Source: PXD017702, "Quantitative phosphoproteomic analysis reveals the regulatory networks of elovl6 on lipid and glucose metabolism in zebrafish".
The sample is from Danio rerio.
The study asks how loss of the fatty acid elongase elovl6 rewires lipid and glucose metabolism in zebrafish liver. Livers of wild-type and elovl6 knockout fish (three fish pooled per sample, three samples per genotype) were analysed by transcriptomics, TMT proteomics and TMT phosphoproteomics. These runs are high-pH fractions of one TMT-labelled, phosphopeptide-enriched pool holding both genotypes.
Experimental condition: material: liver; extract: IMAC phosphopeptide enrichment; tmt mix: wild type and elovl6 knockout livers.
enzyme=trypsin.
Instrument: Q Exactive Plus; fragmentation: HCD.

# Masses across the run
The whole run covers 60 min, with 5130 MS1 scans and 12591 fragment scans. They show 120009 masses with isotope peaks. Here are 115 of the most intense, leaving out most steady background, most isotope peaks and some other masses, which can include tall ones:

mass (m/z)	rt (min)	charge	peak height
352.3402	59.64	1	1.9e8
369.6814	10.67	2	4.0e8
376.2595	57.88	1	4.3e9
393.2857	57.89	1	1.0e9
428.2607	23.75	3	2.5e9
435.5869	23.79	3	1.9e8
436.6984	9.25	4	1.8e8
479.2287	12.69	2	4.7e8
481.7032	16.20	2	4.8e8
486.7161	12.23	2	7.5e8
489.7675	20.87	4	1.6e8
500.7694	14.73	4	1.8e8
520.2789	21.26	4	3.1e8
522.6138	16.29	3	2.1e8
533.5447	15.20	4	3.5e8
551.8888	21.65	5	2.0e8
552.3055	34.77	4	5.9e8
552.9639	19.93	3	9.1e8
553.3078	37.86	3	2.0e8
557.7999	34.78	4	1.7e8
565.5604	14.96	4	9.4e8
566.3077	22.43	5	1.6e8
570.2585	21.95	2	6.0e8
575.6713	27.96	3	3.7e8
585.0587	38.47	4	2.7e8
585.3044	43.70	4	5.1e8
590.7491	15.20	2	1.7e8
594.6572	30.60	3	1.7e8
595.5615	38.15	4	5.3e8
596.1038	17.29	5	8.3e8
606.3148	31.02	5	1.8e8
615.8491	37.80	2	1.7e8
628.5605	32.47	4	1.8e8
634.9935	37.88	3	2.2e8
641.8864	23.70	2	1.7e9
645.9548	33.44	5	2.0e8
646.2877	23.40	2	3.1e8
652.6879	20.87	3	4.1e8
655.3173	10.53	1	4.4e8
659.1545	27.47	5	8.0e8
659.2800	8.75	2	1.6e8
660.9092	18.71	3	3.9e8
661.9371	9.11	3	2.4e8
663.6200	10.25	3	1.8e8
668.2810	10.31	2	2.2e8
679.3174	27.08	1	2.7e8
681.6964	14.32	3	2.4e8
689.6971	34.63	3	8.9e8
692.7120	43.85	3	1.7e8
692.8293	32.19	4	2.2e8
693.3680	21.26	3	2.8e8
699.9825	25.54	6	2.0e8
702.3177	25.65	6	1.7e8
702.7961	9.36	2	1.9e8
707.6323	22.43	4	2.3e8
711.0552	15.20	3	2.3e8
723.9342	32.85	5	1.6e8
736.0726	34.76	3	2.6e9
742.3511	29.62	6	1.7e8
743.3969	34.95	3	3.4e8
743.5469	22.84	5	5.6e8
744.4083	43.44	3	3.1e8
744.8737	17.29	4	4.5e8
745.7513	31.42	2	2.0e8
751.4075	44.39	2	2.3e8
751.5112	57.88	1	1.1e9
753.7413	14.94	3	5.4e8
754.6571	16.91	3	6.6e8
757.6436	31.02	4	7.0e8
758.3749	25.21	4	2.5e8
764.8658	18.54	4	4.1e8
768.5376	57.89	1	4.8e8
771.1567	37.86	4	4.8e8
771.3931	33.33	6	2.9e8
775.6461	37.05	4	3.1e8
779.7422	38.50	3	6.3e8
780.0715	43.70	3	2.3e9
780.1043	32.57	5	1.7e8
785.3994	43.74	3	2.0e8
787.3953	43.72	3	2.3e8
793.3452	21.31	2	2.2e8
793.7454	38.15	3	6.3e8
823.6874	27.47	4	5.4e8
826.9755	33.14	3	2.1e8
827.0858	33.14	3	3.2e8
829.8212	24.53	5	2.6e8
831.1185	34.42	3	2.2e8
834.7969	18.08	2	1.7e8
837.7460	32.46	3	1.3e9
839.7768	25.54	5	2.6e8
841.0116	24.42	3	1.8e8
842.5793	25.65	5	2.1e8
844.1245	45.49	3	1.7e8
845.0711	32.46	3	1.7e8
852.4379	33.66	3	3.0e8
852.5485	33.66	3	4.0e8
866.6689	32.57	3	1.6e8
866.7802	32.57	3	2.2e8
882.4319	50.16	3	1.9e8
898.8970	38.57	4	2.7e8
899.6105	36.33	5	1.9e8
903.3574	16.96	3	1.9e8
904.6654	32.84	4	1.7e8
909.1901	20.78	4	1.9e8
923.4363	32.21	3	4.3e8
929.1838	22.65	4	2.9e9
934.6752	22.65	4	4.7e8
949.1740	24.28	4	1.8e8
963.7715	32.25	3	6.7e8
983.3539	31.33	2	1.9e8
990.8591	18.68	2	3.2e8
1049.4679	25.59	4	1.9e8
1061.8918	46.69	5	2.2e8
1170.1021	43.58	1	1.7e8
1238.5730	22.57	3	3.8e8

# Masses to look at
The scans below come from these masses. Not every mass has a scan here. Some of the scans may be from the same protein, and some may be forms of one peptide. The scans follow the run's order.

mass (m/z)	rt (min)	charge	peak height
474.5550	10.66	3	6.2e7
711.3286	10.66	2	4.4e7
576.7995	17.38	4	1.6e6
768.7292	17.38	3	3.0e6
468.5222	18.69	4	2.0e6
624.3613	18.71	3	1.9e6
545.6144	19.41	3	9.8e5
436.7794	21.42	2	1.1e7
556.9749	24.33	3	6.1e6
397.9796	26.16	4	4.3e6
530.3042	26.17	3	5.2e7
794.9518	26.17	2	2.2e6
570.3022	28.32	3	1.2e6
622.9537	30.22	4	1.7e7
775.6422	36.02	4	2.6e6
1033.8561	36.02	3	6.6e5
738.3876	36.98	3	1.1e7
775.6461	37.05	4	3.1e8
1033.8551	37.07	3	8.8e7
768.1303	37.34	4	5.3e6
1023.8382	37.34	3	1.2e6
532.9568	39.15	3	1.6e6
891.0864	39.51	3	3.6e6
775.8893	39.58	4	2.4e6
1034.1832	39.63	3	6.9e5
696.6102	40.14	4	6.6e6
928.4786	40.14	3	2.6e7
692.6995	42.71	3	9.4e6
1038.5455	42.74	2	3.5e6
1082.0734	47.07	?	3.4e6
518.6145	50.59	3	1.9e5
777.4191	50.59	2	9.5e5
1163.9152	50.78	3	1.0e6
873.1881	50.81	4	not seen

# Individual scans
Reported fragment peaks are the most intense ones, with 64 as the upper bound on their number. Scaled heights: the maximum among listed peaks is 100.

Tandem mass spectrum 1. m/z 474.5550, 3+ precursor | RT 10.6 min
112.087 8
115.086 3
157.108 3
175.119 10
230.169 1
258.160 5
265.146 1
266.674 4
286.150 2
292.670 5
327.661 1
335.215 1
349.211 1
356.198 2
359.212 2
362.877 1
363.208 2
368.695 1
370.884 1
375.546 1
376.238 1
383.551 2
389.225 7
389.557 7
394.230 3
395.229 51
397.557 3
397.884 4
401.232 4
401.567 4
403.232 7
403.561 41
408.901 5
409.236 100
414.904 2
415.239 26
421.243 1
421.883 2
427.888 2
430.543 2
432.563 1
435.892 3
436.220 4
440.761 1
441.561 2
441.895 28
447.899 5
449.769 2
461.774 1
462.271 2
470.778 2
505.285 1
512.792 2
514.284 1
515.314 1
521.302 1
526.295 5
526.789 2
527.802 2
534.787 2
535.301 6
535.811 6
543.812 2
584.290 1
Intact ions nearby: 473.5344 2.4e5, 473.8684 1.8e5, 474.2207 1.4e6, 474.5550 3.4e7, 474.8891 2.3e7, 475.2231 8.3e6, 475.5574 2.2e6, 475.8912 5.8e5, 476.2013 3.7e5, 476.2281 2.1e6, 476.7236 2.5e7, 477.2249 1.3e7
Fragment matches: 112.087 (Imm-R-NH3); 157.108 (y1-H2O); 175.119 (y1); 230.169 (whole tag); 258.160 (b2^2); 265.146 (y4-H3PO4^2); 286.150 (y2-H2O); 292.670 (b3-H3PO4^2); 349.211 (b4-H3PO4^2); 359.212 (b1); 441.895 (parent-H3PO4^3); 515.314 (b2)
Interpretation: [TMT6plex]-ERS[Phospho]LS[Phospho]RER [good, 90%]
Source protein: Serine/arginine-rich splicing factor 3 (srsf3b, A5WWG4)

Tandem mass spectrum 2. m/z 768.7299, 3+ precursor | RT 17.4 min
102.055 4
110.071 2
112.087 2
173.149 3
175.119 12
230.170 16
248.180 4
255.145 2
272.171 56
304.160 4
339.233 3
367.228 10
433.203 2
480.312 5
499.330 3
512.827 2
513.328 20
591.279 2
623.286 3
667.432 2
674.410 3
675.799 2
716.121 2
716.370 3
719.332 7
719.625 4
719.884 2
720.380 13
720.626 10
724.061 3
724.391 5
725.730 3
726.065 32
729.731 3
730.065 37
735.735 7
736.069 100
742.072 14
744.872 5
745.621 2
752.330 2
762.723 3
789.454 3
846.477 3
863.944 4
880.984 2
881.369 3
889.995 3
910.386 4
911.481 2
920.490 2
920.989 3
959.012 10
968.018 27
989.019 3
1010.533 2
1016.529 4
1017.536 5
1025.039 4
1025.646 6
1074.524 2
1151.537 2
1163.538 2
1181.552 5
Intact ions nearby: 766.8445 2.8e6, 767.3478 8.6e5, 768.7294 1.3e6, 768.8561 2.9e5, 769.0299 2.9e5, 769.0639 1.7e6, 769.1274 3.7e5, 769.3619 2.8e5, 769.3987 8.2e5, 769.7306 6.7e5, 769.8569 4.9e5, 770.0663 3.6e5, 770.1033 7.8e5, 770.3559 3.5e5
Fragment matches: 102.055 (Imm-E); 110.071 (Imm-H); 112.087 (Imm-R-NH3); 175.119 (y1); 230.170 (whole tag); 255.145 (y2-NH3); 272.171 (y2); 339.233 (a1); 367.228 (b1); 480.312 (b2); 513.328 (b5^2); 591.279 (y11-H3PO4^2); 674.410 (b8^2); 736.069 (parent-H3PO4^3); 762.723 (parent-H2O^3); 789.454 (b10^2); 846.477 (b11^2); 863.944 (y14-H3PO4^2); 880.984 (b12-H2O^2); 889.995 (b12^2); 920.490 (y15-H3PO4^2); 920.989 (y15-H3PO4^2 M+1); 968.018 (b14-H3PO4^2); 1025.646 (b5); 1181.552 (y11-H3PO4)
Interpretation: [TMT6plex]-HLSTK[TMT6plex]PPQTENSSS[Phospho]PR [good, 90%] or [TMT6plex]-HLSTK[TMT6plex]PPQTENS[Phospho]SSPR [speculative, 5%]
Source protein: C-Jun-amino-terminal kinase-interacting protein 4 isoform X1 (si:dkey-17m8.1, A0AC58HJA2)

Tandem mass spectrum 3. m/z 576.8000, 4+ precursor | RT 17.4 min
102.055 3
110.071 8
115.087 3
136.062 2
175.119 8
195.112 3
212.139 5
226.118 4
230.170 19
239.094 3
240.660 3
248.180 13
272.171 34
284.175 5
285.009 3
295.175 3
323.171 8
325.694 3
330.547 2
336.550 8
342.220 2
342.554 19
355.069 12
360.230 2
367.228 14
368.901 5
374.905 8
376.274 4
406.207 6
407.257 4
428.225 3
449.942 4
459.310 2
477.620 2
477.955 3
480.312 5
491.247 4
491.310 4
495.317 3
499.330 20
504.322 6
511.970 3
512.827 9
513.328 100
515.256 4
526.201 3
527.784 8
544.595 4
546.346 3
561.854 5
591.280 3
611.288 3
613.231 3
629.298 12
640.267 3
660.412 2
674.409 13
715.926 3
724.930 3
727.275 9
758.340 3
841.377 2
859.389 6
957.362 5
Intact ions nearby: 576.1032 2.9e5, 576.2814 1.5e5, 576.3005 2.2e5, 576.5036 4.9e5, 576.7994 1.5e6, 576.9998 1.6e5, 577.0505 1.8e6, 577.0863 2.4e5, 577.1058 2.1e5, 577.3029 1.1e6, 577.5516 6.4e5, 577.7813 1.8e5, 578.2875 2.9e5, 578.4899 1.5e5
The same neutral mass as scan 2, in a different charge state and at about the same time. Recurring here: that scan's b1, b2, b5^2, b8^2, y1 and y2.
Fragment matches: 102.055 (Imm-E); 110.071 (Imm-H); 175.119 (y1); 195.112 (internal-PP); 226.118 (internal-PQ); 230.170 (whole tag); 240.660 (b2^2); 272.171 (y2); 284.175 (b3^2); 323.171 (internal-PPQ); 325.694 (b4-H2O^2); 342.554 (b5^3); 367.228 (b1); 374.905 (b6^3); 407.257 (b7^3); 428.225 (y4-H3PO4); 449.942 (b8^3); 459.310 (internal-TK[TMT6plex]); 480.312 (b2); 504.322 (b5-H2O^2); 513.328 (b5^2); 515.256 (y5-H3PO4); 526.201 (y4); 546.346 (internal-STK[TMT6plex]); 561.854 (b6^2); 591.280 (y11-H3PO4^2); 613.231 (y5); 629.298 (y6-H3PO4); 640.267 (y11^2); 674.409 (b8^2); 715.926 (b9-H2O^2); 724.930 (b9^2); 727.275 (y6); 758.340 (y7-H3PO4); 859.389 (y8-H3PO4); 957.362 (y8)
Interpretation: [TMT6plex]-HLSTK[TMT6plex]PPQTENSSS[Phospho]PR [good, 85%] or [TMT6plex]-HLSTK[TMT6plex]PPQTENSS[Phospho]SPR [speculative, 10%]
Source protein: C-Jun-amino-terminal kinase-interacting protein 4 isoform X1 (si:dkey-17m8.1, A0AC58HJA2)

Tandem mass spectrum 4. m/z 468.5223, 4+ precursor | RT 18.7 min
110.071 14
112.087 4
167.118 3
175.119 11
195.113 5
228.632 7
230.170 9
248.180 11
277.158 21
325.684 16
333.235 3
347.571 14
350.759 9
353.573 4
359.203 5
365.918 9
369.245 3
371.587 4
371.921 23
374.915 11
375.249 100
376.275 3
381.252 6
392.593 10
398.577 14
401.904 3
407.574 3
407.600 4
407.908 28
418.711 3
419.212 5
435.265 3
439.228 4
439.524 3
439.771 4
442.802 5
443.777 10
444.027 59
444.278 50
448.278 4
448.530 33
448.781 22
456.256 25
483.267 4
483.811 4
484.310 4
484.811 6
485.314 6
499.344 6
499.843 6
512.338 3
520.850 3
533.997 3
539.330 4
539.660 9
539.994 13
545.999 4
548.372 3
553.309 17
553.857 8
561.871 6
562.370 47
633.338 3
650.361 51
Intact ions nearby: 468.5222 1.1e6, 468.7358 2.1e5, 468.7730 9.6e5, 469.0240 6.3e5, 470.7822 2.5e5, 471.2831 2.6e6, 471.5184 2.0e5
Fragment matches: 112.087 (Imm-R-NH3); 167.118 (internal-PP-CO); 175.119 (y1); 195.113 (internal-PP); 228.632 (y4^2); 230.170 (whole tag); 277.158 (y5^2); 325.684 (y6^2); 347.571 (b5^3); 350.759 (b2^2); 359.203 (y3); 407.908 (b6^3); 439.228 (y4-NH3); 442.802 (b4^2); 444.027 (parent-H3PO4^4); 444.278 (parent-H3PO4^4 M+1); 456.256 (y4); 512.338 (b5-NH3^2); 520.850 (b5^2); 553.309 (y5); 562.370 (b6-H3PO4^2); 633.338 (y6-NH3); 650.361 (y6)
Interpretation: [TMT6plex]-LK[TMT6plex]PSRT[Phospho]PPPPSR [good, 95%]
Source protein: non-specific serine/threonine protein kinase (ksr1b, A0AB32T8U5)

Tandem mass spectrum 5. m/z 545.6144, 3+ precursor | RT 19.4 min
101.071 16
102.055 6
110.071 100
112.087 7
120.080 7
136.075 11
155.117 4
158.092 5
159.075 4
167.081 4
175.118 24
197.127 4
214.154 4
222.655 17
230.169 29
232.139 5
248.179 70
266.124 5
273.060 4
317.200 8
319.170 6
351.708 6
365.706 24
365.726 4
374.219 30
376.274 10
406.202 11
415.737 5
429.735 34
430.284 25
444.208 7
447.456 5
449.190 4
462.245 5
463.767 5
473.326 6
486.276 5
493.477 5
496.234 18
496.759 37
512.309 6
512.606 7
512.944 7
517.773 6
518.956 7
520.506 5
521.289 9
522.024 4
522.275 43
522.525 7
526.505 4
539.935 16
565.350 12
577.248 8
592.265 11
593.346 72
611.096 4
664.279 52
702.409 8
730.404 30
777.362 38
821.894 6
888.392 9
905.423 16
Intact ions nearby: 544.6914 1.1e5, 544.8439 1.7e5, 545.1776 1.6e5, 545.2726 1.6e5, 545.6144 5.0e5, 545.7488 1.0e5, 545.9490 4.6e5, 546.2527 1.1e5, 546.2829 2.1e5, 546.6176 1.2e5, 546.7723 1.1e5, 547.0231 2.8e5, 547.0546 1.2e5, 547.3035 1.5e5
Fragment matches: 101.071 (Imm-Q); 110.071 (Imm-H); 112.087 (Imm-R-NH3); 136.075 (Imm-Y); 158.092 (y1-NH3); 175.118 (y1); 230.169 (whole tag); 266.124 (internal-HQ); 317.200 (b1); 365.706 (b4^2); 429.735 (b5^2); 430.284 (b2); 444.208 (y7-H2O^2); 449.190 (y3); 486.276 (b6^2); 539.935 (parent-NH3^3); 565.350 (a3); 577.248 (y4); 593.346 (b3); 664.279 (y5); 702.409 (a4); 730.404 (b4); 777.362 (y6); 888.392 (y7-NH3); 905.423 (y7)
Interpretation: [TMT6plex]-SLYHQISQNC[Carbamidomethyl]R [firm, 99%]
Source protein: Protein phosphatase 1 regulatory subunit 3G (si:ch211-152c8.5, A0A8M2B9X2)

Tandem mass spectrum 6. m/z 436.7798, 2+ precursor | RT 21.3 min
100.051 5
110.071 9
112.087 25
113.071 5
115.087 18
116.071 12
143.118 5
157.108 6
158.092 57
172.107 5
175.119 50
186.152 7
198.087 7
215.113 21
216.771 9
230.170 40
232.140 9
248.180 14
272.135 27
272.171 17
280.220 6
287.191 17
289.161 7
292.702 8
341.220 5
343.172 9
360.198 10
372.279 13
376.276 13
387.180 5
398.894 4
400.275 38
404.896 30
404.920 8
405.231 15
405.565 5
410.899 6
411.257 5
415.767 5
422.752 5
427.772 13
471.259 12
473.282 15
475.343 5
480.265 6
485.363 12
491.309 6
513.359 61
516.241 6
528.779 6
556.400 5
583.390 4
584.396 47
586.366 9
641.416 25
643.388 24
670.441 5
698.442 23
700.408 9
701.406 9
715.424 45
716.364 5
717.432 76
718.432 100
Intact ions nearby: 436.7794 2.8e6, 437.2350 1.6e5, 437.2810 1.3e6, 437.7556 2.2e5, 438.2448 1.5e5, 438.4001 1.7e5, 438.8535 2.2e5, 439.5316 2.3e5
Fragment matches: 112.087 (Imm-R-NH3); 157.108 (y1-H2O); 158.092 (y1-NH3); 175.119 (y1); 215.113 (y2-NH3); 230.170 (whole tag); 232.140 (y2); 272.135 (y3-NH3); 287.191 (b1); 289.161 (y3); 343.172 (y4-NH3); 360.198 (y4); 372.279 (a2); 400.275 (b2); 427.772 (parent-H2O^2); 473.282 (y5); 485.363 (a3); 513.359 (b3); 556.400 (a4); 584.396 (b4); 586.366 (y6); 641.416 (b5); 670.441 (a6); 698.442 (b6)
Interpretation: [TMT6plex]-GLLAGGR [good, 90%]
Source protein: Chaperone Ric-8B (ric8b, Q6DRJ9)

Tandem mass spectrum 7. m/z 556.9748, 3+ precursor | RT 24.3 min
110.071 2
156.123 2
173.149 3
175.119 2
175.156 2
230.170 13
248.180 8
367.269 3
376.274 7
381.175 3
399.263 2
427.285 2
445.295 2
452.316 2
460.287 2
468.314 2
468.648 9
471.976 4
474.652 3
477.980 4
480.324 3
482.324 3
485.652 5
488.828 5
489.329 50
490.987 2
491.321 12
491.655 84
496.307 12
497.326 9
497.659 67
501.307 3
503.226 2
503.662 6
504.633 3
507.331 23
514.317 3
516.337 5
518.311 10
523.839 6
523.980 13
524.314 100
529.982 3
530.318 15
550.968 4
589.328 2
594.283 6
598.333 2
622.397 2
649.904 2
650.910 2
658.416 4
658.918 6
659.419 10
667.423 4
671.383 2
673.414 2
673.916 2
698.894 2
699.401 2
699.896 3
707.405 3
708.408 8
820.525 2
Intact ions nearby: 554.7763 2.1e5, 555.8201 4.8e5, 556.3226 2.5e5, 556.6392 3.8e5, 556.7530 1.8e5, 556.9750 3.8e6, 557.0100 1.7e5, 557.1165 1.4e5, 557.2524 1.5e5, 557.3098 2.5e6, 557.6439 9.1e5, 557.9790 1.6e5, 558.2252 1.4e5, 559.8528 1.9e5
Fragment matches: none
Interpretation: unidentified

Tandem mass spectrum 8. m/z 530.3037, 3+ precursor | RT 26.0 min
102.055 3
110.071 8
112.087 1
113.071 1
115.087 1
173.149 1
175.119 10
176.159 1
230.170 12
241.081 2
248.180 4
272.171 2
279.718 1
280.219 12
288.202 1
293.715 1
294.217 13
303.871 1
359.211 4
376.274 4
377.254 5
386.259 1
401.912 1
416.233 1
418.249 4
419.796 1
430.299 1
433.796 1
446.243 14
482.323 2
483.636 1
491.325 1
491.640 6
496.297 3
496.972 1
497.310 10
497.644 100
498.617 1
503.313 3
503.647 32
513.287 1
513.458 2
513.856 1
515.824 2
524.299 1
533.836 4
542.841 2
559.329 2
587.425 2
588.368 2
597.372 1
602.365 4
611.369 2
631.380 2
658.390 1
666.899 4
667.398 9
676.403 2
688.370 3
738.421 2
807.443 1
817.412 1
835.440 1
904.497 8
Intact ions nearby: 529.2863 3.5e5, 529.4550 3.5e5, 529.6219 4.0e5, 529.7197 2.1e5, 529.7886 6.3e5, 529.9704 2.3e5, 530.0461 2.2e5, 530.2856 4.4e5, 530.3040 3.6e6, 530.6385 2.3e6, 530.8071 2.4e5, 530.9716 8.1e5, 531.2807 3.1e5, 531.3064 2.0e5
Fragment matches: 102.055 (Imm-E); 110.071 (Imm-H); 112.087 (Imm-R-NH3); 175.119 (y1); 230.170 (whole tag); 288.202 (y2); 294.217 (b1^2); 377.254 (b3-H3PO4^2); 433.796 (b4-H3PO4^2); 496.297 (y4); 497.644 (parent-H3PO4^3); 524.299 (parent-H2O^3); 533.836 (b6-H3PO4^2); 587.425 (b1); 602.365 (b7-H3PO4^2); 738.421 (y6); 807.443 (y7-H3PO4); 904.497 (y8-H3PO4)
Interpretation: [TMT6plex]-K[TMT6plex]PS[Phospho]LEAHLR [firm, 99%]
Source protein: GRB2-associated-binding protein 1 isoform X1 (gab1, A0A8M6YUV9)

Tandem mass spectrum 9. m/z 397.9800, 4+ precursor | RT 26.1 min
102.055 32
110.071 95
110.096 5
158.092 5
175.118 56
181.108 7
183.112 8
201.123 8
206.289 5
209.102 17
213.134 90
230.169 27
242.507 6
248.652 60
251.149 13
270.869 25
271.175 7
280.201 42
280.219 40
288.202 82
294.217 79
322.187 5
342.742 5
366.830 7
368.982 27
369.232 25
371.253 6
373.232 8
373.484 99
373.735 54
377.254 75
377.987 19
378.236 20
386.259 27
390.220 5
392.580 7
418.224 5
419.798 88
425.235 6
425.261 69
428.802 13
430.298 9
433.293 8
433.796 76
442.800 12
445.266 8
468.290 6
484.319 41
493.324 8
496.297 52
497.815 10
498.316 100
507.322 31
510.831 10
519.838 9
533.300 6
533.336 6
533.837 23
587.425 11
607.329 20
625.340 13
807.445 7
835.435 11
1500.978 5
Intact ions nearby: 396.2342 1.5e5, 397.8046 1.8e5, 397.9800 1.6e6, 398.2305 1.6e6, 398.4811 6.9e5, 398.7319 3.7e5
The same neutral mass as scan 8, in a different charge state and at about the same time. Recurring here: that scan's b1, b1^2, y1, y2 and y4.
Fragment matches: 102.055 (Imm-E); 110.071 (Imm-H); 158.092 (y1-NH3); 175.118 (y1); 181.108 (internal-AH-CO); 209.102 (internal-AH); 213.134 (y3^2); 230.169 (whole tag); 248.652 (y4^2); 251.149 (internal-HL); 271.175 (y2-NH3); 288.202 (y2); 294.217 (b1^2); 322.187 (internal-AHL); 342.742 (b2^2); 373.484 (parent-H3PO4^4); 373.735 (parent-H3PO4^4 M+1); 377.254 (b3-H3PO4^2); 425.261 (y3); 433.796 (b4-H3PO4^2); 496.297 (y4); 498.316 (b5-H3PO4^2); 533.837 (b6-H3PO4^2); 587.425 (b1); 607.329 (y5-H2O); 625.340 (y5); 807.445 (y7-H3PO4)
Interpretation: [TMT6plex]-K[TMT6plex]PS[Phospho]LEAHLR [firm, 99%]
Source protein: GRB2-associated-binding protein 1 isoform X1 (gab1, A0A8M6YUV9)

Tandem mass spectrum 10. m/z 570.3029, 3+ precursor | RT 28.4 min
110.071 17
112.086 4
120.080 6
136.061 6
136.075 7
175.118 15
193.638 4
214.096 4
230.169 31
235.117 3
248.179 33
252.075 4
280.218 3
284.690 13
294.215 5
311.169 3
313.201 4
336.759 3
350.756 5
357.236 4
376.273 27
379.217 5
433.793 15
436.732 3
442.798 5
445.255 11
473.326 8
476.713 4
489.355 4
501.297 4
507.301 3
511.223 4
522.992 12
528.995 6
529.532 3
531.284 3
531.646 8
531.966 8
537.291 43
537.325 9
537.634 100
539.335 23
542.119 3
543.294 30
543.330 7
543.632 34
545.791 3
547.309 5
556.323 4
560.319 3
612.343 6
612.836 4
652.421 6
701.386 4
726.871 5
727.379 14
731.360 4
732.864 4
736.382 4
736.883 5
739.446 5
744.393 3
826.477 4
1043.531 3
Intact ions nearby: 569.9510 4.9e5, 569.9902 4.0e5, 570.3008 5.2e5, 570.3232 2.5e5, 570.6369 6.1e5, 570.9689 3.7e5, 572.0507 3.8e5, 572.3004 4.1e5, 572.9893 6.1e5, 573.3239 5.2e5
Fragment matches: 112.086 (Imm-R-NH3); 136.075 (Imm-Y); 193.638 (b1^2); 230.169 (whole tag); 284.690 (b3-H3PO4^2); 313.201 (b4-H3PO4^2); 376.273 (y1); 436.732 (b6-H3PO4^2); 476.713 (b6-H2O^2); 537.634 (parent-H3PO4^3); 539.335 (y2); 652.421 (y3); 739.446 (y4); 826.477 (y5); 1043.531 (y7)
Interpretation: [TMT6plex]-RLS[Phospho]GC[Carbamidomethyl]SSLYK[TMT6plex] [good, 95%]
Source protein: DDB1- and CUL4-associated factor 5 (dcaf5, Q08BZ1)

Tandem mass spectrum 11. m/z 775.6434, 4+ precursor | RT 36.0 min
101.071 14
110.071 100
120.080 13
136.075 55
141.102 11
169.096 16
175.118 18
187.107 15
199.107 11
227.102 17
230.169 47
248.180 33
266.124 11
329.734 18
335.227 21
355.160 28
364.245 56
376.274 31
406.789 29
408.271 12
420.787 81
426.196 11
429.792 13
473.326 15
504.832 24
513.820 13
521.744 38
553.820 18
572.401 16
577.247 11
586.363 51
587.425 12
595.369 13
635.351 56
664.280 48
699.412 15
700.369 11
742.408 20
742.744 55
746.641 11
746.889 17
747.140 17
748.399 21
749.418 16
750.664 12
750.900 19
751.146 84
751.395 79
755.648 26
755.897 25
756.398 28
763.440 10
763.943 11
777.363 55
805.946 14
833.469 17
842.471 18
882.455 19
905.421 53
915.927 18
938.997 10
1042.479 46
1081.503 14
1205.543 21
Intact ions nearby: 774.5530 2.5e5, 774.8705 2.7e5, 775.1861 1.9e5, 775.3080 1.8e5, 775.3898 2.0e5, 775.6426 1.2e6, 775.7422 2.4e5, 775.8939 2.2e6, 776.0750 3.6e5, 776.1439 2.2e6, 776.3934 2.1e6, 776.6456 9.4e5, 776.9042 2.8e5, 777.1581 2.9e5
Against scan 5, the neutral mass is about 1464.72 Da heavier. Shared peaks include that scan's y1, y4, y5, y6 and y7.
Fragment matches: 101.071 (Imm-Q); 110.071 (Imm-H); 136.075 (Imm-Y); 141.102 (internal-PA-CO); 169.096 (internal-PA); 175.118 (y1); 199.107 (internal-PE-CO); 227.102 (internal-PE); 230.169 (whole tag); 266.124 (internal-HQ); 329.734 (b2^2); 355.160 (internal-PEQ); 364.245 (b3-H3PO4^2); 420.787 (b4-H3PO4^2); 426.196 (internal-PEQA); 504.832 (b6-H3PO4^2); 521.744 (y8^2); 553.820 (b6^2); 577.247 (y4); 586.363 (b7-H3PO4^2); 635.351 (b7^2); 664.280 (y5); 699.412 (b9-H3PO4^2); 748.399 (b9^2); 751.146 (parent-H3PO4^4); 751.395 (parent-H3PO4^4 M+1); 763.440 (b10-H3PO4^2); 763.943 (b10-H3PO4^2 M+1); 777.363 (y6); 842.471 (b12-H3PO4^2); 882.455 (b12-H2O^2); 905.421 (y7); 915.927 (y15^2); 938.997 (b13-H2O^2); 1042.479 (y8); 1081.503 (y18^2); 1205.543 (y9)
Interpretation: [TMT6plex]-AK[TMT6plex]S[Phospho]LPAYPEQASLYHQISQNC[Carbamidomethyl]R [firm, 98%]
Source protein: Protein phosphatase 1 regulatory subunit 3G (si:ch211-152c8.5, A0A8M2B9X2)

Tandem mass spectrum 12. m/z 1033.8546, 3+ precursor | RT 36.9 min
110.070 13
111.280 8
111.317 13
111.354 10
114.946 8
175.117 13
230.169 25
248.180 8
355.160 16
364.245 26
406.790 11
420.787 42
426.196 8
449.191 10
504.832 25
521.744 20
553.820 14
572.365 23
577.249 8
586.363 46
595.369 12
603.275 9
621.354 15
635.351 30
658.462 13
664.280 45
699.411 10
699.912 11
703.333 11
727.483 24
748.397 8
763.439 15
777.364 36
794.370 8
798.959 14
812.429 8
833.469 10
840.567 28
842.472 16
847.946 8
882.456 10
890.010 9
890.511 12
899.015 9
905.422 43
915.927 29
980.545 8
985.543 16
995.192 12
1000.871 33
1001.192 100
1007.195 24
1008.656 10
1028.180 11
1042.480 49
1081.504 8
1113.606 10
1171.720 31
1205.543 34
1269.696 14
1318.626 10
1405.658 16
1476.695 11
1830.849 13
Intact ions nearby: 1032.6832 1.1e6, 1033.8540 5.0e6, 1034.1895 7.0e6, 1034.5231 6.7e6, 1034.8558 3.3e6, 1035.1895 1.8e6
Same neutral mass as scan 11, at another charge. The peaks in common include scan 11's y5, y6, y7, y8, y8^2, y9, y15^2 and y18^2.
Fragment matches: 110.070 (Imm-H); 175.117 (y1); 230.169 (whole tag); 355.160 (internal-PEQ); 364.245 (b3-H3PO4^2); 420.787 (b4-H3PO4^2); 426.196 (internal-PEQA); 449.191 (y3); 504.832 (b6-H3PO4^2); 521.744 (y8^2); 553.820 (b6^2); 577.249 (y4); 586.363 (b7-H3PO4^2); 603.275 (y9^2); 635.351 (b7^2); 658.462 (b2); 664.280 (y5); 699.411 (b9-H3PO4^2); 699.912 (b9-H3PO4^2 M+1); 703.333 (y11^2); 727.483 (b3-H3PO4); 748.397 (b9^2); 763.439 (b10-H3PO4^2); 777.364 (y6); 794.370 (y13-NH3^2); 798.959 (b11-H3PO4^2); 812.429 (b10^2); 840.567 (b4-H3PO4); 842.472 (b12-H3PO4^2); 847.946 (b11^2); 882.456 (b12-H2O^2); 899.015 (b13-H3PO4^2); 905.422 (y7); 915.927 (y15^2); 980.545 (b14-H3PO4^2); 1001.192 (parent-H3PO4^3); 1008.656 (b6-H3PO4); 1028.180 (parent-NH3^3); 1042.480 (y8); 1081.504 (y18^2); 1171.720 (b7-H3PO4); 1205.543 (y9); 1269.696 (b7); 1318.626 (y10); 1405.658 (y11); 1476.695 (y12); 1830.849 (y15)
Interpretation: [TMT6plex]-AK[TMT6plex]S[Phospho]LPAYPEQASLYHQISQNC[Carbamidomethyl]R [firm, 99%]
Source protein: Protein phosphatase 1 regulatory subunit 3G (si:ch211-152c8.5, A0A8M2B9X2)

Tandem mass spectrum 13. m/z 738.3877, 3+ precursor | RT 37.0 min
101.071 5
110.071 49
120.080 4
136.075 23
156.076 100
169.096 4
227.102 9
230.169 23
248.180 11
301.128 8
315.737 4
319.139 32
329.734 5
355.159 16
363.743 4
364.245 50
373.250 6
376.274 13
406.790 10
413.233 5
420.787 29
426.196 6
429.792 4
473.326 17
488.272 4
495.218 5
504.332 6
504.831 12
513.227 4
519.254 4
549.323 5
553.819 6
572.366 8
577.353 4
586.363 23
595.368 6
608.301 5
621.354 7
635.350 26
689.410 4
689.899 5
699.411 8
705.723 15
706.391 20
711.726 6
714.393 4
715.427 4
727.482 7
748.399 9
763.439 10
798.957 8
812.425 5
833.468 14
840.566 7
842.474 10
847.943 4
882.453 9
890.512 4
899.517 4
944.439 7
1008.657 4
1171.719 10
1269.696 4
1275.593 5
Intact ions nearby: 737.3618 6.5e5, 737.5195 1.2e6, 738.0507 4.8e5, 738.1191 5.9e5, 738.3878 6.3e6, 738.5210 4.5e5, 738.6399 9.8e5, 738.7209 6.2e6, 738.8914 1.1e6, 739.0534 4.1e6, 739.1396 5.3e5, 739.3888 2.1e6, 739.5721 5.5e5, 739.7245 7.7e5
Relative to scan 12, this peptide measures about 886.40 Da lighter. The peaks in common include that scan's b6^2, b7, b7^2, b9^2, b10^2 and b11^2. Moved by the same mass: that scan's y8 to 156.076 (y1 here), y9 to 319.139 (y2 here), y11 to 519.254 (y4 here), y15 to 944.439 (y8 here).
Fragment matches: 101.071 (Imm-Q); 110.071 (Imm-H); 136.075 (Imm-Y); 156.076 (y1); 169.096 (internal-PA); 227.102 (internal-PE); 230.169 (whole tag); 301.128 (y2-H2O); 319.139 (y2); 329.734 (b2^2); 355.159 (internal-PEQ); 364.245 (b3-H3PO4^2); 413.233 (b3^2); 420.787 (b4-H3PO4^2); 426.196 (internal-PEQA); 504.831 (b6-H3PO4^2); 513.227 (internal-PEQAS); 519.254 (y4); 553.819 (b6^2); 586.363 (b7-H3PO4^2); 635.350 (b7^2); 699.411 (b9-H3PO4^2); 705.723 (parent-H3PO4^3); 727.482 (b3-H3PO4); 748.399 (b9^2); 763.439 (b10-H3PO4^2); 798.957 (b11-H3PO4^2); 812.425 (b10^2); 840.566 (b4-H3PO4); 842.474 (b12-H3PO4^2); 847.943 (b11^2); 882.453 (b12-H2O^2); 944.439 (y8); 1008.657 (b6-H3PO4); 1171.719 (b7-H3PO4); 1269.696 (b7); 1275.593 (y11)
Interpretation: [TMT6plex]-AK[TMT6plex]S[Phospho]LPAYPEQASLYH [firm, 99%]
Source protein: Protein phosphatase 1 regulatory subunit 3G (si:ch211-152c8.5, A0A8M2B9X2)

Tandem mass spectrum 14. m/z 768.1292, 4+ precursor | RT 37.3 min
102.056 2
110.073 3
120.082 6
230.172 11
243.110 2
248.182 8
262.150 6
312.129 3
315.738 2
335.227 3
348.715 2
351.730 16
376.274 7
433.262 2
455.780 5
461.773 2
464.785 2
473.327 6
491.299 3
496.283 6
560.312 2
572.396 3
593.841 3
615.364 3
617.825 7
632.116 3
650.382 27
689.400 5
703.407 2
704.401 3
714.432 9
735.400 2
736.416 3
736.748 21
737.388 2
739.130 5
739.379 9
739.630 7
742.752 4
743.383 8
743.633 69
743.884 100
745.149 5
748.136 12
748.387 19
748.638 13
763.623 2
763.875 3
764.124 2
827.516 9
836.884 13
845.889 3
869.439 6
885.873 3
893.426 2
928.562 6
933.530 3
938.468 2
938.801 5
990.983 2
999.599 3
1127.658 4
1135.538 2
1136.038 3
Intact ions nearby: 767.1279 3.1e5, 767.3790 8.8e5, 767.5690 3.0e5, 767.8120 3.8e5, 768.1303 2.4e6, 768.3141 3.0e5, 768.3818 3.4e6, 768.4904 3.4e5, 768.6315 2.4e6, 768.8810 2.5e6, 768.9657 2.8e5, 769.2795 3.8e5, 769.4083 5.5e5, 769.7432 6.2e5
Fragment matches: 120.082 (Imm-F); 230.172 (whole tag); 351.730 (b2^2); 376.274 (y1); 433.262 (b3^2); 461.773 (b4^2); 496.283 (b5-H3PO4^2); 560.312 (b6-H3PO4^2); 593.841 (y8^2); 617.825 (b7-H3PO4^2); 650.382 (y9^2); 689.400 (y4); 743.633 (parent-H3PO4^4); 743.884 (parent-H3PO4^4 M+1); 763.623 (parent-H2O^4); 763.875 (parent-NH3^4); 764.124 (parent-NH3^4 M+1); 836.884 (b10-H3PO4^2); 869.439 (y12^2); 885.873 (b10^2); 893.426 (b11-H3PO4^2); 933.530 (y6); 990.983 (y14^2); 1135.538 (y17-H3PO4^2); 1136.038 (y17-H3PO4^2 M+1)
Interpretation: [TMT6plex]-K[TMT6plex]DYGS[Phospho]QDC[Carbamidomethyl]YDIPRPFPSEK[TMT6plex] [firm, 99%]
Source protein: GRB2-associated-binding protein 1 isoform X1 (gab1, A0A8M6YUV9)

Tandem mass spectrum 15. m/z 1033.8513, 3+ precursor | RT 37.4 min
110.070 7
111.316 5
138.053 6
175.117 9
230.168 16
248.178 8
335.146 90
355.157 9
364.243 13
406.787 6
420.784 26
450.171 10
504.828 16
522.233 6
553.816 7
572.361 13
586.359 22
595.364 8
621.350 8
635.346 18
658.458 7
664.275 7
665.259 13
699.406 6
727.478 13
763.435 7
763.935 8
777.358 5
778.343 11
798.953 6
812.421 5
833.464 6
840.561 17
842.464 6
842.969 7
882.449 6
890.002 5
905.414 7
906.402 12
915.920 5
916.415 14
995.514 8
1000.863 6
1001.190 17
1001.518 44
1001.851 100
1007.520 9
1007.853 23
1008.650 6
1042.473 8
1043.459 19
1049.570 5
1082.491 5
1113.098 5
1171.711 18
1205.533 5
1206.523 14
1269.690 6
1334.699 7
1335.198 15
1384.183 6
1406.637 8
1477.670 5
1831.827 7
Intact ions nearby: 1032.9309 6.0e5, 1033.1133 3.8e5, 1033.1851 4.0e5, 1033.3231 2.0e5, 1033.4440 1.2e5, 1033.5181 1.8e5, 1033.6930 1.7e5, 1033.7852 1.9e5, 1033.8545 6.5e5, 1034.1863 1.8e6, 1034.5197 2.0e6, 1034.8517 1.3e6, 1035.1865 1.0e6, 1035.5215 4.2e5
Same precursor as scan 12. The peaks in common include scan 12's b10^2, y1, y5, y6, y7, y8, y9 and y15^2.
Fragment matches: 110.070 (Imm-H); 175.117 (y1); 230.168 (whole tag); 335.146 (y2); 355.157 (internal-PEQ); 364.243 (b3-H3PO4^2); 420.784 (b4-H3PO4^2); 504.828 (b6-H3PO4^2); 553.816 (b6^2); 586.359 (b7-H3PO4^2); 635.346 (b7^2); 658.458 (b2); 664.275 (y5); 699.406 (b9-H3PO4^2); 727.478 (b3-H3PO4); 763.435 (b10-H3PO4^2); 763.935 (b10-H3PO4^2 M+1); 777.358 (y6); 798.953 (b11-H3PO4^2); 812.421 (b10^2); 840.561 (b4-H3PO4); 842.464 (b12-H3PO4^2); 842.969 (b12-H3PO4^2 M+1); 882.449 (b12-H2O^2); 905.414 (y7); 915.920 (y15^2); 1001.190 (parent-H3PO4^3); 1001.518 (parent-H3PO4^3 M+1); 1001.851 (parent-H3PO4^3 M+2); 1008.650 (b6-H3PO4); 1042.473 (y8); 1113.098 (b16-H3PO4^2); 1171.711 (b7-H3PO4); 1205.533 (y9); 1269.690 (b7)
Interpretation: [TMT6plex]-AK[TMT6plex]S[Phospho]LPAYPEQASLYHQISQNC[Carbamidomethyl]R [firm, 99%]
Source protein: Protein phosphatase 1 regulatory subunit 3G (si:ch211-152c8.5, A0A8M2B9X2)

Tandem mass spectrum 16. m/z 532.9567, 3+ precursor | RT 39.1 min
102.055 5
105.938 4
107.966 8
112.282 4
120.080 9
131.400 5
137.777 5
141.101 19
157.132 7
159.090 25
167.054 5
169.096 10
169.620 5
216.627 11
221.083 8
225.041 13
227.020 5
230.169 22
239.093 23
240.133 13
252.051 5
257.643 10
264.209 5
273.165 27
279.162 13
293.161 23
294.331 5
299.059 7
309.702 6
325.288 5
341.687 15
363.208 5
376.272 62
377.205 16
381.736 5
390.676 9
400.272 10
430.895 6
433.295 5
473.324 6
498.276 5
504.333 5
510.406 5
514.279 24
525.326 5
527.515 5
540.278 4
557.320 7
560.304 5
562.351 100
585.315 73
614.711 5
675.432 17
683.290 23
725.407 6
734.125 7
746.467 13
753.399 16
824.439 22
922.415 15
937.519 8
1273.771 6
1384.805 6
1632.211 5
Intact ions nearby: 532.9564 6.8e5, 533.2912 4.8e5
Fragment matches: 141.101 (internal-AP-CO); 159.090 (Imm-W); 169.096 (internal-AP); 230.169 (whole tag); 240.133 (internal-APA); 273.165 (y2-NH3^2); 376.272 (y1); 514.279 (b3-H3PO4); 562.351 (y2); 585.315 (b4-H3PO4); 675.432 (y3); 683.290 (b4); 746.467 (y4); 753.399 (b6-H3PO4); 824.439 (b7-H3PO4); 922.415 (b7); 937.519 (b8-H3PO4)
Interpretation: [TMT6plex]-S[Phospho]QSAPAALWK[TMT6plex] [fair, 75%] or [TMT6plex]-SQS[Phospho]APAALWK[TMT6plex] [speculative, 25%]
Source protein: Bcl2-associated agonist of cell death isoform X1 (bada, A0A8M2B8K5)

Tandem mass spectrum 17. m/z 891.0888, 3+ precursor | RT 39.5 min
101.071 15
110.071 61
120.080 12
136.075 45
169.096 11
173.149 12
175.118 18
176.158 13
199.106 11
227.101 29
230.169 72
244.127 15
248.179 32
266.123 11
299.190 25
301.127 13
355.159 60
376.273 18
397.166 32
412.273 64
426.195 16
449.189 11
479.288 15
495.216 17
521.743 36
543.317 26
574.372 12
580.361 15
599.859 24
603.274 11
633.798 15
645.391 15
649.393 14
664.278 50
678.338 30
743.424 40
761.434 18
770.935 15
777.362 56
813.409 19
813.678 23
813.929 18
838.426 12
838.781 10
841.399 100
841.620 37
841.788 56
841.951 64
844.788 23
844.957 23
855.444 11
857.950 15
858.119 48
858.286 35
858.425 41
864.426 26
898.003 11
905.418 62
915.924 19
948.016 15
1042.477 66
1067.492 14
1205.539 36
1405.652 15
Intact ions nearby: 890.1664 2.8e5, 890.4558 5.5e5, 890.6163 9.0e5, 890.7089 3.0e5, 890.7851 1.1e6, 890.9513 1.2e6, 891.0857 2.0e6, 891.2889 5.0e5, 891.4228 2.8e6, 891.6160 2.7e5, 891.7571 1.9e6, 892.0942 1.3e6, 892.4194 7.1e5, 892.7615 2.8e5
Relative to scan 15, this peptide measures about 428.29 Da lighter. The peaks in common include that scan's y1, y5, y6, y7, y8, y9 and y15^2. Shifted by that mass: scan 15's b7 to 841.399 (b5 here).
Fragment matches: 101.071 (Imm-Q); 110.071 (Imm-H); 136.075 (Imm-Y); 169.096 (internal-PA); 175.118 (y1); 199.106 (internal-PE-CO); 227.101 (internal-PE); 230.169 (whole tag); 266.123 (internal-HQ); 301.127 (internal-YH); 355.159 (internal-PEQ); 397.166 (b1); 412.273 (b2-H3PO4); 426.195 (internal-PEQA); 449.189 (y3); 521.743 (y8^2); 580.361 (b4-H3PO4); 603.274 (y9^2); 664.278 (y5); 678.338 (b4); 743.424 (b5-H3PO4); 777.362 (y6); 813.409 (a5); 841.399 (b5); 858.425 (parent-H3PO4^3); 905.418 (y7); 915.924 (y15^2); 1042.477 (y8); 1067.492 (b7); 1205.539 (y9); 1405.652 (y11)
Interpretation: [TMT6plex]-S[Phospho]LPAYPEQASLYHQISQNC[Carbamidomethyl]R [firm, 99%]
Source protein: Protein phosphatase 1 regulatory subunit 3G (si:ch211-152c8.5, A0A8M2B9X2)

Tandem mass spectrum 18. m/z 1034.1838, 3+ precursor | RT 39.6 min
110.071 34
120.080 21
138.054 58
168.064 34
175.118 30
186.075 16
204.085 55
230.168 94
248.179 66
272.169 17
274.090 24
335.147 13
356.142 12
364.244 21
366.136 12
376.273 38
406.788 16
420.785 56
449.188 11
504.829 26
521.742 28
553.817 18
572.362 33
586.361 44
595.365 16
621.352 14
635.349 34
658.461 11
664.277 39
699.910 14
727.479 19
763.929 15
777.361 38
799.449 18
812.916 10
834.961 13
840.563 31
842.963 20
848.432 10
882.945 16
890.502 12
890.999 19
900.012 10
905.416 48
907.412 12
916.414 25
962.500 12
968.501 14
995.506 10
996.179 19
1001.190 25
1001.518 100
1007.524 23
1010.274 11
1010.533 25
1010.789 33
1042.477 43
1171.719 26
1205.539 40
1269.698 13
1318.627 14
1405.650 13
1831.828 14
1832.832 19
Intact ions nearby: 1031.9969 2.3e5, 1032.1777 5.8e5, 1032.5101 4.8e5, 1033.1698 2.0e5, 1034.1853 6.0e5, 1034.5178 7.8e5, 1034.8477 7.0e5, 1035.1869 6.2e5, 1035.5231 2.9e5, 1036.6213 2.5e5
Fragment matches: 110.071 (Imm-H); 175.118 (y1); 230.168 (whole tag); 335.147 (y2); 364.244 (b3-H3PO4^2); 420.785 (b4-H3PO4^2); 449.188 (y3); 504.829 (b6-H3PO4^2); 521.742 (y8^2); 553.817 (b6^2); 586.361 (b7-H3PO4^2); 635.349 (b7^2); 658.461 (b2); 664.277 (y5); 727.479 (b3-H3PO4); 777.361 (y6); 840.563 (b4-H3PO4); 882.945 (b12-NH3^2); 905.416 (y7); 907.412 (y15-NH3^2); 1001.190 (parent-H3PO4^3); 1001.518 (parent-H3PO4^3 M+1); 1042.477 (y8); 1171.719 (b7-H3PO4); 1205.539 (y9); 1269.698 (b7); 1318.627 (y10); 1405.650 (y11)
Interpretation: [TMT6plex]-AK[TMT6plex]S[Phospho]LPAYPEQASLYHQISQNC[Carbamidomethyl]R as its M+1 isotope [firm, 99%]
Source protein: Protein phosphatase 1 regulatory subunit 3G (si:ch211-152c8.5, A0A8M2B9X2)

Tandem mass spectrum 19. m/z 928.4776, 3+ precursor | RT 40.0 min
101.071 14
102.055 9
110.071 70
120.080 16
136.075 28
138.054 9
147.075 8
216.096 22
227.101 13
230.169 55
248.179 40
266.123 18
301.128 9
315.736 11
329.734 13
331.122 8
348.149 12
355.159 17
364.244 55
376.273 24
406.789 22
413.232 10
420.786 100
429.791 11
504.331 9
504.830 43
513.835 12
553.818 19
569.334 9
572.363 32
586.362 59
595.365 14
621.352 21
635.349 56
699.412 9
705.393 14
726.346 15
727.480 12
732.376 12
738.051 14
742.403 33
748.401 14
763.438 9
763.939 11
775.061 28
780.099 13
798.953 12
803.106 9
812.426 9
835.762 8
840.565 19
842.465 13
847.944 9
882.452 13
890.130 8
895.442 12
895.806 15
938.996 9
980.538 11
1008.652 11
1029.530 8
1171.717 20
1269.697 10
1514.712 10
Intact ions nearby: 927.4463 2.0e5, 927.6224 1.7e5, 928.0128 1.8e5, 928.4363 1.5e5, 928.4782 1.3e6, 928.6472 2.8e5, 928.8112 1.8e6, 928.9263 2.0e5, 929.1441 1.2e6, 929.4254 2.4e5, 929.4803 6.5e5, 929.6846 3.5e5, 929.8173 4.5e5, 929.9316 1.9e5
Against scan 15, the neutral mass is about 316.12 Da lighter. Shared peaks include scan 15's b6^2, b7, b7^2 and b10^2. Shifted by that mass: scan 15's y5 to 348.149 (y3 here), y8 to 726.346 (y6 here).
Fragment matches: 101.071 (Imm-Q); 102.055 (Imm-E); 110.071 (Imm-H); 136.075 (Imm-Y); 216.096 (internal-SQ); 227.101 (internal-PE); 230.169 (whole tag); 266.123 (internal-HQ); 301.128 (internal-YH); 329.734 (b2^2); 331.122 (y3-NH3); 348.149 (y3); 355.159 (internal-PEQ); 364.244 (b3-H3PO4^2); 413.232 (b3^2); 420.786 (b4-H3PO4^2); 504.830 (b6-H3PO4^2); 553.818 (b6^2); 586.362 (b7-H3PO4^2); 635.349 (b7^2); 699.412 (b9-H3PO4^2); 726.346 (y6); 727.480 (b3-H3PO4); 748.401 (b9^2); 763.438 (b10-H3PO4^2); 763.939 (b10-H3PO4^2 M+1); 798.953 (b11-H3PO4^2); 812.426 (b10^2); 840.565 (b4-H3PO4); 842.465 (b12-H3PO4^2); 847.944 (b11^2); 882.452 (b12-H2O^2); 895.806 (parent-H3PO4^3); 938.996 (b13-H2O^2); 980.538 (b14-H3PO4^2); 1008.652 (b6-H3PO4); 1029.530 (b14^2); 1171.717 (b7-H3PO4); 1269.697 (b7); 1514.712 (y13)
Interpretation: [TMT6plex]-AK[TMT6plex]S[Phospho]LPAYPEQASLYHQISQN [firm, 99%]
Source protein: Protein phosphatase 1 regulatory subunit 3G (si:ch211-152c8.5, A0A8M2B9X2)

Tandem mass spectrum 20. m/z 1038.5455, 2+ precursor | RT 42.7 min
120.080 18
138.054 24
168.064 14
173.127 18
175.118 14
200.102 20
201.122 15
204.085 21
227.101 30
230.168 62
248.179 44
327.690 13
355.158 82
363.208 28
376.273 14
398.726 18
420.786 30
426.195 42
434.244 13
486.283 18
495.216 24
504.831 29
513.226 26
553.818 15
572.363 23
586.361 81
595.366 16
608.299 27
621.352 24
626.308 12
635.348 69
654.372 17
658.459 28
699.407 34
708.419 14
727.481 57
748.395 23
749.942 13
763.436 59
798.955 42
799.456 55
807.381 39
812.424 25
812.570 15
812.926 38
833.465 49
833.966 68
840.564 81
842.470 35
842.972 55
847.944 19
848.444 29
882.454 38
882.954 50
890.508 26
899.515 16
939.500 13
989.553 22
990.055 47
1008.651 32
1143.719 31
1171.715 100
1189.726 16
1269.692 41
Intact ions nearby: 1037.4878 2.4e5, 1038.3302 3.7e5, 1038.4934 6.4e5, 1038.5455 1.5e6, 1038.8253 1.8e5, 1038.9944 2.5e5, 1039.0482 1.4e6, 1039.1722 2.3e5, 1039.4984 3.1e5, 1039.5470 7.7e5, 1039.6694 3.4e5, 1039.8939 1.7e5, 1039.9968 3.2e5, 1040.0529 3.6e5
Relative to scan 13, the neutral mass is about 137.06 Da lighter. Recurring here: scan 13's b7, b7^2, b9^2, b10^2 and b11^2. Shifted by that mass: that scan's y8 to 807.381 (y7 here).
Fragment matches: 173.127 (internal-SL-CO); 200.102 (internal-QA); 201.122 (internal-SL); 227.101 (internal-PE); 230.168 (whole tag); 355.158 (internal-PEQ); 426.195 (internal-PEQA); 513.226 (internal-PEQAS); 586.361 (b7-H3PO4^2); 626.308 (internal-PEQASL); 635.348 (b7^2); 658.459 (b2); 699.407 (b9-H3PO4^2); 727.481 (b3-H3PO4); 748.395 (b9^2); 763.436 (b10-H3PO4^2); 798.955 (b11-H3PO4^2); 799.456 (b11-H3PO4^2 M+1); 807.381 (y7); 812.424 (b10^2); 812.926 (b10^2 M+1); 840.564 (b4-H3PO4); 842.470 (b12-H3PO4^2); 842.972 (b12-H3PO4^2 M+1); 847.944 (b11^2); 848.444 (b11^2 M+1); 882.454 (b12-H2O^2); 882.954 (b12-H2O^2 M+1); 989.553 (parent-H3PO4^2); 990.055 (parent-H3PO4^2 M+1); 1008.651 (b6-H3PO4); 1171.715 (b7-H3PO4); 1269.692 (b7)
Interpretation: [TMT6plex]-AK[TMT6plex]S[Phospho]LPAYPEQASLY [firm, 99%]
Source protein: Protein phosphatase 1 regulatory subunit 3G (si:ch211-152c8.5, A0A8M2B9X2)

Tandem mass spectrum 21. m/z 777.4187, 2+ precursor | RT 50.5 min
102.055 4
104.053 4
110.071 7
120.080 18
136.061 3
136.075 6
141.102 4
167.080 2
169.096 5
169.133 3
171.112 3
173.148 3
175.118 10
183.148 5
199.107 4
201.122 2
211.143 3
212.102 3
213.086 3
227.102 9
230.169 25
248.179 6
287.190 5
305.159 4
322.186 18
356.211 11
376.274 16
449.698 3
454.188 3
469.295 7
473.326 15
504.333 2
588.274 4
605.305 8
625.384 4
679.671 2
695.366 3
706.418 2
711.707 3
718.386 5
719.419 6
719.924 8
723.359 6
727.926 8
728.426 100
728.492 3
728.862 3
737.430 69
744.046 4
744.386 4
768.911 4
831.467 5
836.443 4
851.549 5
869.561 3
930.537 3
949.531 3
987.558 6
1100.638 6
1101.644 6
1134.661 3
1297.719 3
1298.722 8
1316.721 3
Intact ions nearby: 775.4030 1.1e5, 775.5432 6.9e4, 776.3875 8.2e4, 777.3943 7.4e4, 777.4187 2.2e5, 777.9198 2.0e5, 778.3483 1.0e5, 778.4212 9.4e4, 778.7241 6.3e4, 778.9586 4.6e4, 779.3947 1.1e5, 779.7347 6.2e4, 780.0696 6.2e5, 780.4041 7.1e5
Fragment matches: 102.055 (Imm-E); 120.080 (Imm-F); 171.112 (internal-LG); 175.118 (y1); 199.107 (internal-PE-CO); 227.102 (internal-PE); 230.169 (whole tag); 287.190 (b1); 305.159 (y2-NH3); 322.186 (y2); 356.211 (b2-H3PO4); 454.188 (b2); 469.295 (b3-H3PO4); 588.274 (y5-NH3); 605.305 (y5); 625.384 (b5-H3PO4); 695.366 (a5); 718.386 (y6); 723.359 (b5); 728.426 (parent-H3PO4^2); 831.467 (y7); 836.443 (b6); 851.549 (b7-H3PO4); 930.537 (y8); 949.531 (b7); 987.558 (y9); 1100.638 (y10); 1101.644 (y10 M+1); 1134.661 (b10-H3PO4)
Interpretation: [TMT6plex]-GS[Phospho]LGVLLGPEFR [firm, 99%]
Source protein: Angiomotin (amot, A0A8M2BL72)

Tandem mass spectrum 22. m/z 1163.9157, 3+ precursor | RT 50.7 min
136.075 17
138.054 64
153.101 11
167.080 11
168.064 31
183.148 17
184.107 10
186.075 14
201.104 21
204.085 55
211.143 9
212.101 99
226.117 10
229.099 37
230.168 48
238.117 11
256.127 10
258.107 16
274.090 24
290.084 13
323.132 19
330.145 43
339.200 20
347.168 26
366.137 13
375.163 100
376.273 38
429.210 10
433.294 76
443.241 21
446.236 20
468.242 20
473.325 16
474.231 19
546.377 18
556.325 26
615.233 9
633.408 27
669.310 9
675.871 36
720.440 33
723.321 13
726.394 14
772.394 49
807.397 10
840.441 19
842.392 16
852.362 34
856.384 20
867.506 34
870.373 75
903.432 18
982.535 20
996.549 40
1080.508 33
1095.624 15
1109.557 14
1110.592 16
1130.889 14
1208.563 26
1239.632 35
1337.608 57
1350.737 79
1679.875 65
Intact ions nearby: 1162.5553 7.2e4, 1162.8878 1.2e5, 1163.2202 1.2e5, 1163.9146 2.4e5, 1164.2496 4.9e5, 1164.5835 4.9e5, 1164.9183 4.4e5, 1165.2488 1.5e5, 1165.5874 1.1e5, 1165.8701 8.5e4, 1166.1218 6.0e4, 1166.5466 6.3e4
Fragment matches: 136.075 (Imm-Y); 183.148 (internal-PI-CO); 184.107 (internal-PN-CO); 201.104 (internal-PM-CO); 211.143 (internal-PI); 212.101 (internal-PN); 229.099 (internal-PM); 230.168 (whole tag); 238.117 (internal-TPG-H2O); 256.127 (internal-TPG); 258.107 (internal-QE); 330.145 (internal-PMT); 339.200 (internal-PIQ); 375.163 (internal-PNY); 376.273 (y1); 429.210 (internal-VPMT); 433.294 (y2); 443.241 (b3-H3PO4); 468.242 (internal-EPIQ); 474.231 (internal-PNYV); 546.377 (y3); 556.325 (b4-H3PO4); 633.408 (y4); 675.871 (y11^2); 720.440 (y5); 723.321 (b5-H2O); 726.394 (y12^2); 772.394 (b6-H3PO4); 840.441 (y14^2); 852.362 (b6-H2O); 867.506 (y6); 870.373 (b6); 982.535 (b8-H3PO4); 996.549 (y7); 1080.508 (b8); 1095.624 (y8); 1110.592 (b9-H3PO4); 1208.563 (b9); 1239.632 (b10-H3PO4); 1337.608 (b10); 1350.737 (y11); 1679.875 (y14)
Interpretation: [TMT6plex]-SGS[Phospho]LSEPIQEPNYVPMTPGTVEFSSLGK[TMT6plex] [fair, 80%] or [TMT6plex]-S[Phospho]GSLSEPIQEPNYVPMTPGTVEFSSLGK[TMT6plex] [speculative, 20%]
Source protein: GRB2-associated-binding protein 1 isoform X1 (gab1, A0A8M6YUV9)

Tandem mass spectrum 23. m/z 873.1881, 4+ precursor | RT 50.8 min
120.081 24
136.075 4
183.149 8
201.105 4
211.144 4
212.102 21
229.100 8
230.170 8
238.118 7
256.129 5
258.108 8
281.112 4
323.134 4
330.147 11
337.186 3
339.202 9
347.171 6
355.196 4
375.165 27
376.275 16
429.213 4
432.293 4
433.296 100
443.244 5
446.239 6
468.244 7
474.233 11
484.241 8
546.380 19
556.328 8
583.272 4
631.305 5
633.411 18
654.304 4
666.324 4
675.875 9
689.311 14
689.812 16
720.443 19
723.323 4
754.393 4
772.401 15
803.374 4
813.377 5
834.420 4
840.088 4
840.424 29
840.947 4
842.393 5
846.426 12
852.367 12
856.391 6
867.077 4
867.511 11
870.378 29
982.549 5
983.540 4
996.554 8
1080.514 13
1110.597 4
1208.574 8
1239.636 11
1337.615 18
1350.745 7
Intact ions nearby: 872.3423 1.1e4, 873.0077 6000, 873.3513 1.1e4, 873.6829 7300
Fragment matches: 120.081 (Imm-F); 136.075 (Imm-Y); 183.149 (internal-PI-CO); 201.105 (internal-PM-CO); 211.144 (internal-PI); 212.102 (internal-PN); 229.100 (internal-PM); 230.170 (whole tag); 238.118 (internal-TPG-H2O); 256.129 (internal-TPG); 258.108 (internal-QE); 330.147 (internal-PMT); 339.202 (internal-PIQ); 355.196 (internal-PGTV); 375.165 (internal-PNY); 376.275 (y1); 429.213 (internal-VPMT); 433.296 (y2); 443.244 (b3-H3PO4); 468.244 (internal-EPIQ); 474.233 (internal-PNYV); 484.241 (internal-PGTVE); 546.380 (y3); 556.328 (b4-H3PO4); 631.305 (internal-PGTVEF); 633.411 (y4); 654.304 (b4); 675.875 (y11^2); 720.443 (y5); 723.323 (b5-H2O); 772.401 (b6-H3PO4); 852.367 (b6-H2O); 867.511 (y6); 870.378 (b6); 996.554 (y7); 1080.514 (b8); 1110.597 (b9-H3PO4); 1208.574 (b9); 1239.636 (b10-H3PO4); 1337.615 (b10); 1350.745 (y11)
Interpretation: [TMT6plex]-SGS[Phospho]LSEPIQEPNYVPMTPGTVEFSSLGK[TMT6plex] [fair, 65%] or [TMT6plex]-S[Phospho]GSLSEPIQEPNYVPMTPGTVEFSSLGK[TMT6plex] [speculative, 30%]
Source protein: GRB2-associated-binding protein 1 isoform X1 (gab1, A0A8M6YUV9)

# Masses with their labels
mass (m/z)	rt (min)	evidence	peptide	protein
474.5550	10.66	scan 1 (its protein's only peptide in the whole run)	[TMT6plex]-ERS[Phospho]LS[Phospho]RER	srsf3b (rests on one peptide)
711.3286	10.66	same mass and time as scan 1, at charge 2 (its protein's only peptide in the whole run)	[TMT6plex]-ERS[Phospho]LS[Phospho]RER	srsf3b (rests on one peptide)
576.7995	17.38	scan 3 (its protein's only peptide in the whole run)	[TMT6plex]-HLSTK[TMT6plex]PPQTENSSS[Phospho]PR (site uncertain)	si:dkey-17m8.1 (rests on one peptide)
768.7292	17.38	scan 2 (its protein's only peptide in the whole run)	[TMT6plex]-HLSTK[TMT6plex]PPQTENSSS[Phospho]PR (site uncertain)	si:dkey-17m8.1 (rests on one peptide)
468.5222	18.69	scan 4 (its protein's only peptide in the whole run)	[TMT6plex]-LK[TMT6plex]PSRT[Phospho]PPPPSR	ksr1b (rests on one peptide)
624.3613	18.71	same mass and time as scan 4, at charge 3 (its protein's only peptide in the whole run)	[TMT6plex]-LK[TMT6plex]PSRT[Phospho]PPPPSR	ksr1b (rests on one peptide)
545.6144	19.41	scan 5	[TMT6plex]-SLYHQISQNC[Carbamidomethyl]R	si:ch211-152c8.5
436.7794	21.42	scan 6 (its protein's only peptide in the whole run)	[TMT6plex]-GLLAGGR	ric8b (rests on one peptide)
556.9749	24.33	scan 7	unknown	-
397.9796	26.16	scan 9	[TMT6plex]-K[TMT6plex]PS[Phospho]LEAHLR	gab1
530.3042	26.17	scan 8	[TMT6plex]-K[TMT6plex]PS[Phospho]LEAHLR	gab1
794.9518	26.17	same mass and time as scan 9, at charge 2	[TMT6plex]-K[TMT6plex]PS[Phospho]LEAHLR	gab1
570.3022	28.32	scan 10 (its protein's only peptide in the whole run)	[TMT6plex]-RLS[Phospho]GC[Carbamidomethyl]SSLYK[TMT6plex]	dcaf5 (rests on one peptide)
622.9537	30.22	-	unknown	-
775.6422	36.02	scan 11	[TMT6plex]-AK[TMT6plex]S[Phospho]LPAYPEQASLYHQISQNC[Carbamidomethyl]R	si:ch211-152c8.5
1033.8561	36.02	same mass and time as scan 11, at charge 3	[TMT6plex]-AK[TMT6plex]S[Phospho]LPAYPEQASLYHQISQNC[Carbamidomethyl]R	si:ch211-152c8.5
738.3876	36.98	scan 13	[TMT6plex]-AK[TMT6plex]S[Phospho]LPAYPEQASLYH	si:ch211-152c8.5
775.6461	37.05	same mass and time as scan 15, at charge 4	[TMT6plex]-AK[TMT6plex]S[Phospho]LPAYPEQASLYHQISQNC[Carbamidomethyl]R	si:ch211-152c8.5
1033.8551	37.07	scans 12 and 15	[TMT6plex]-AK[TMT6plex]S[Phospho]LPAYPEQASLYHQISQNC[Carbamidomethyl]R	si:ch211-152c8.5
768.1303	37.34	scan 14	[TMT6plex]-K[TMT6plex]DYGS[Phospho]QDC[Carbamidomethyl]YDIPRPFPSEK[TMT6plex]	gab1
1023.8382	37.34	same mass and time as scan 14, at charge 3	[TMT6plex]-K[TMT6plex]DYGS[Phospho]QDC[Carbamidomethyl]YDIPRPFPSEK[TMT6plex]	gab1
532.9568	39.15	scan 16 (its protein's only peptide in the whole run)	[TMT6plex]-S[Phospho]QSAPAALWK[TMT6plex] (site uncertain)	bada (rests on one peptide)
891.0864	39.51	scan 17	[TMT6plex]-S[Phospho]LPAYPEQASLYHQISQNC[Carbamidomethyl]R	si:ch211-152c8.5
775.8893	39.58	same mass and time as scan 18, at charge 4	[TMT6plex]-AK[TMT6plex]S[Phospho]LPAYPEQASLYHQISQNC[Carbamidomethyl]R as its M+1 isotope	si:ch211-152c8.5
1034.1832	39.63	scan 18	[TMT6plex]-AK[TMT6plex]S[Phospho]LPAYPEQASLYHQISQNC[Carbamidomethyl]R as its M+1 isotope	si:ch211-152c8.5
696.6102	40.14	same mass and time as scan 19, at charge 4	[TMT6plex]-AK[TMT6plex]S[Phospho]LPAYPEQASLYHQISQN	si:ch211-152c8.5
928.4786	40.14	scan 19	[TMT6plex]-AK[TMT6plex]S[Phospho]LPAYPEQASLYHQISQN	si:ch211-152c8.5
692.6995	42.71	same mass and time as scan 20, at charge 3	[TMT6plex]-AK[TMT6plex]S[Phospho]LPAYPEQASLY	si:ch211-152c8.5
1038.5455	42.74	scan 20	[TMT6plex]-AK[TMT6plex]S[Phospho]LPAYPEQASLY	si:ch211-152c8.5
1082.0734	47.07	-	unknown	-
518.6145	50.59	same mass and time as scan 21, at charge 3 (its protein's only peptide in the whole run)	[TMT6plex]-GS[Phospho]LGVLLGPEFR	amot (rests on one peptide)
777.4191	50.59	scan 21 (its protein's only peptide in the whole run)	[TMT6plex]-GS[Phospho]LGVLLGPEFR	amot (rests on one peptide)
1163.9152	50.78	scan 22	[TMT6plex]-SGS[Phospho]LSEPIQEPNYVPMTPGTVEFSSLGK[TMT6plex] (site uncertain)	gab1
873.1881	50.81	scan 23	[TMT6plex]-SGS[Phospho]LSEPIQEPNYVPMTPGTVEFSSLGK[TMT6plex] (site uncertain)	gab1

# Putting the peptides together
- Scans 5, 11, 12, 13, 15, 17, 18, 19 and 20: 6 peptides of Protein phosphatase 1 regulatory subunit 3G (si:ch211-152c8.5, A0A8M2B9X2). These scans cover residues 71-92 of its 285 residues.
- Scans 8, 9, 14, 22 and 23: 3 peptides of GRB2-associated-binding protein 1 isoform X1 (gab1, A0A8M6YUV9). These scans cover residues 334-342, 443-461 and 508-535 of its 770 residues.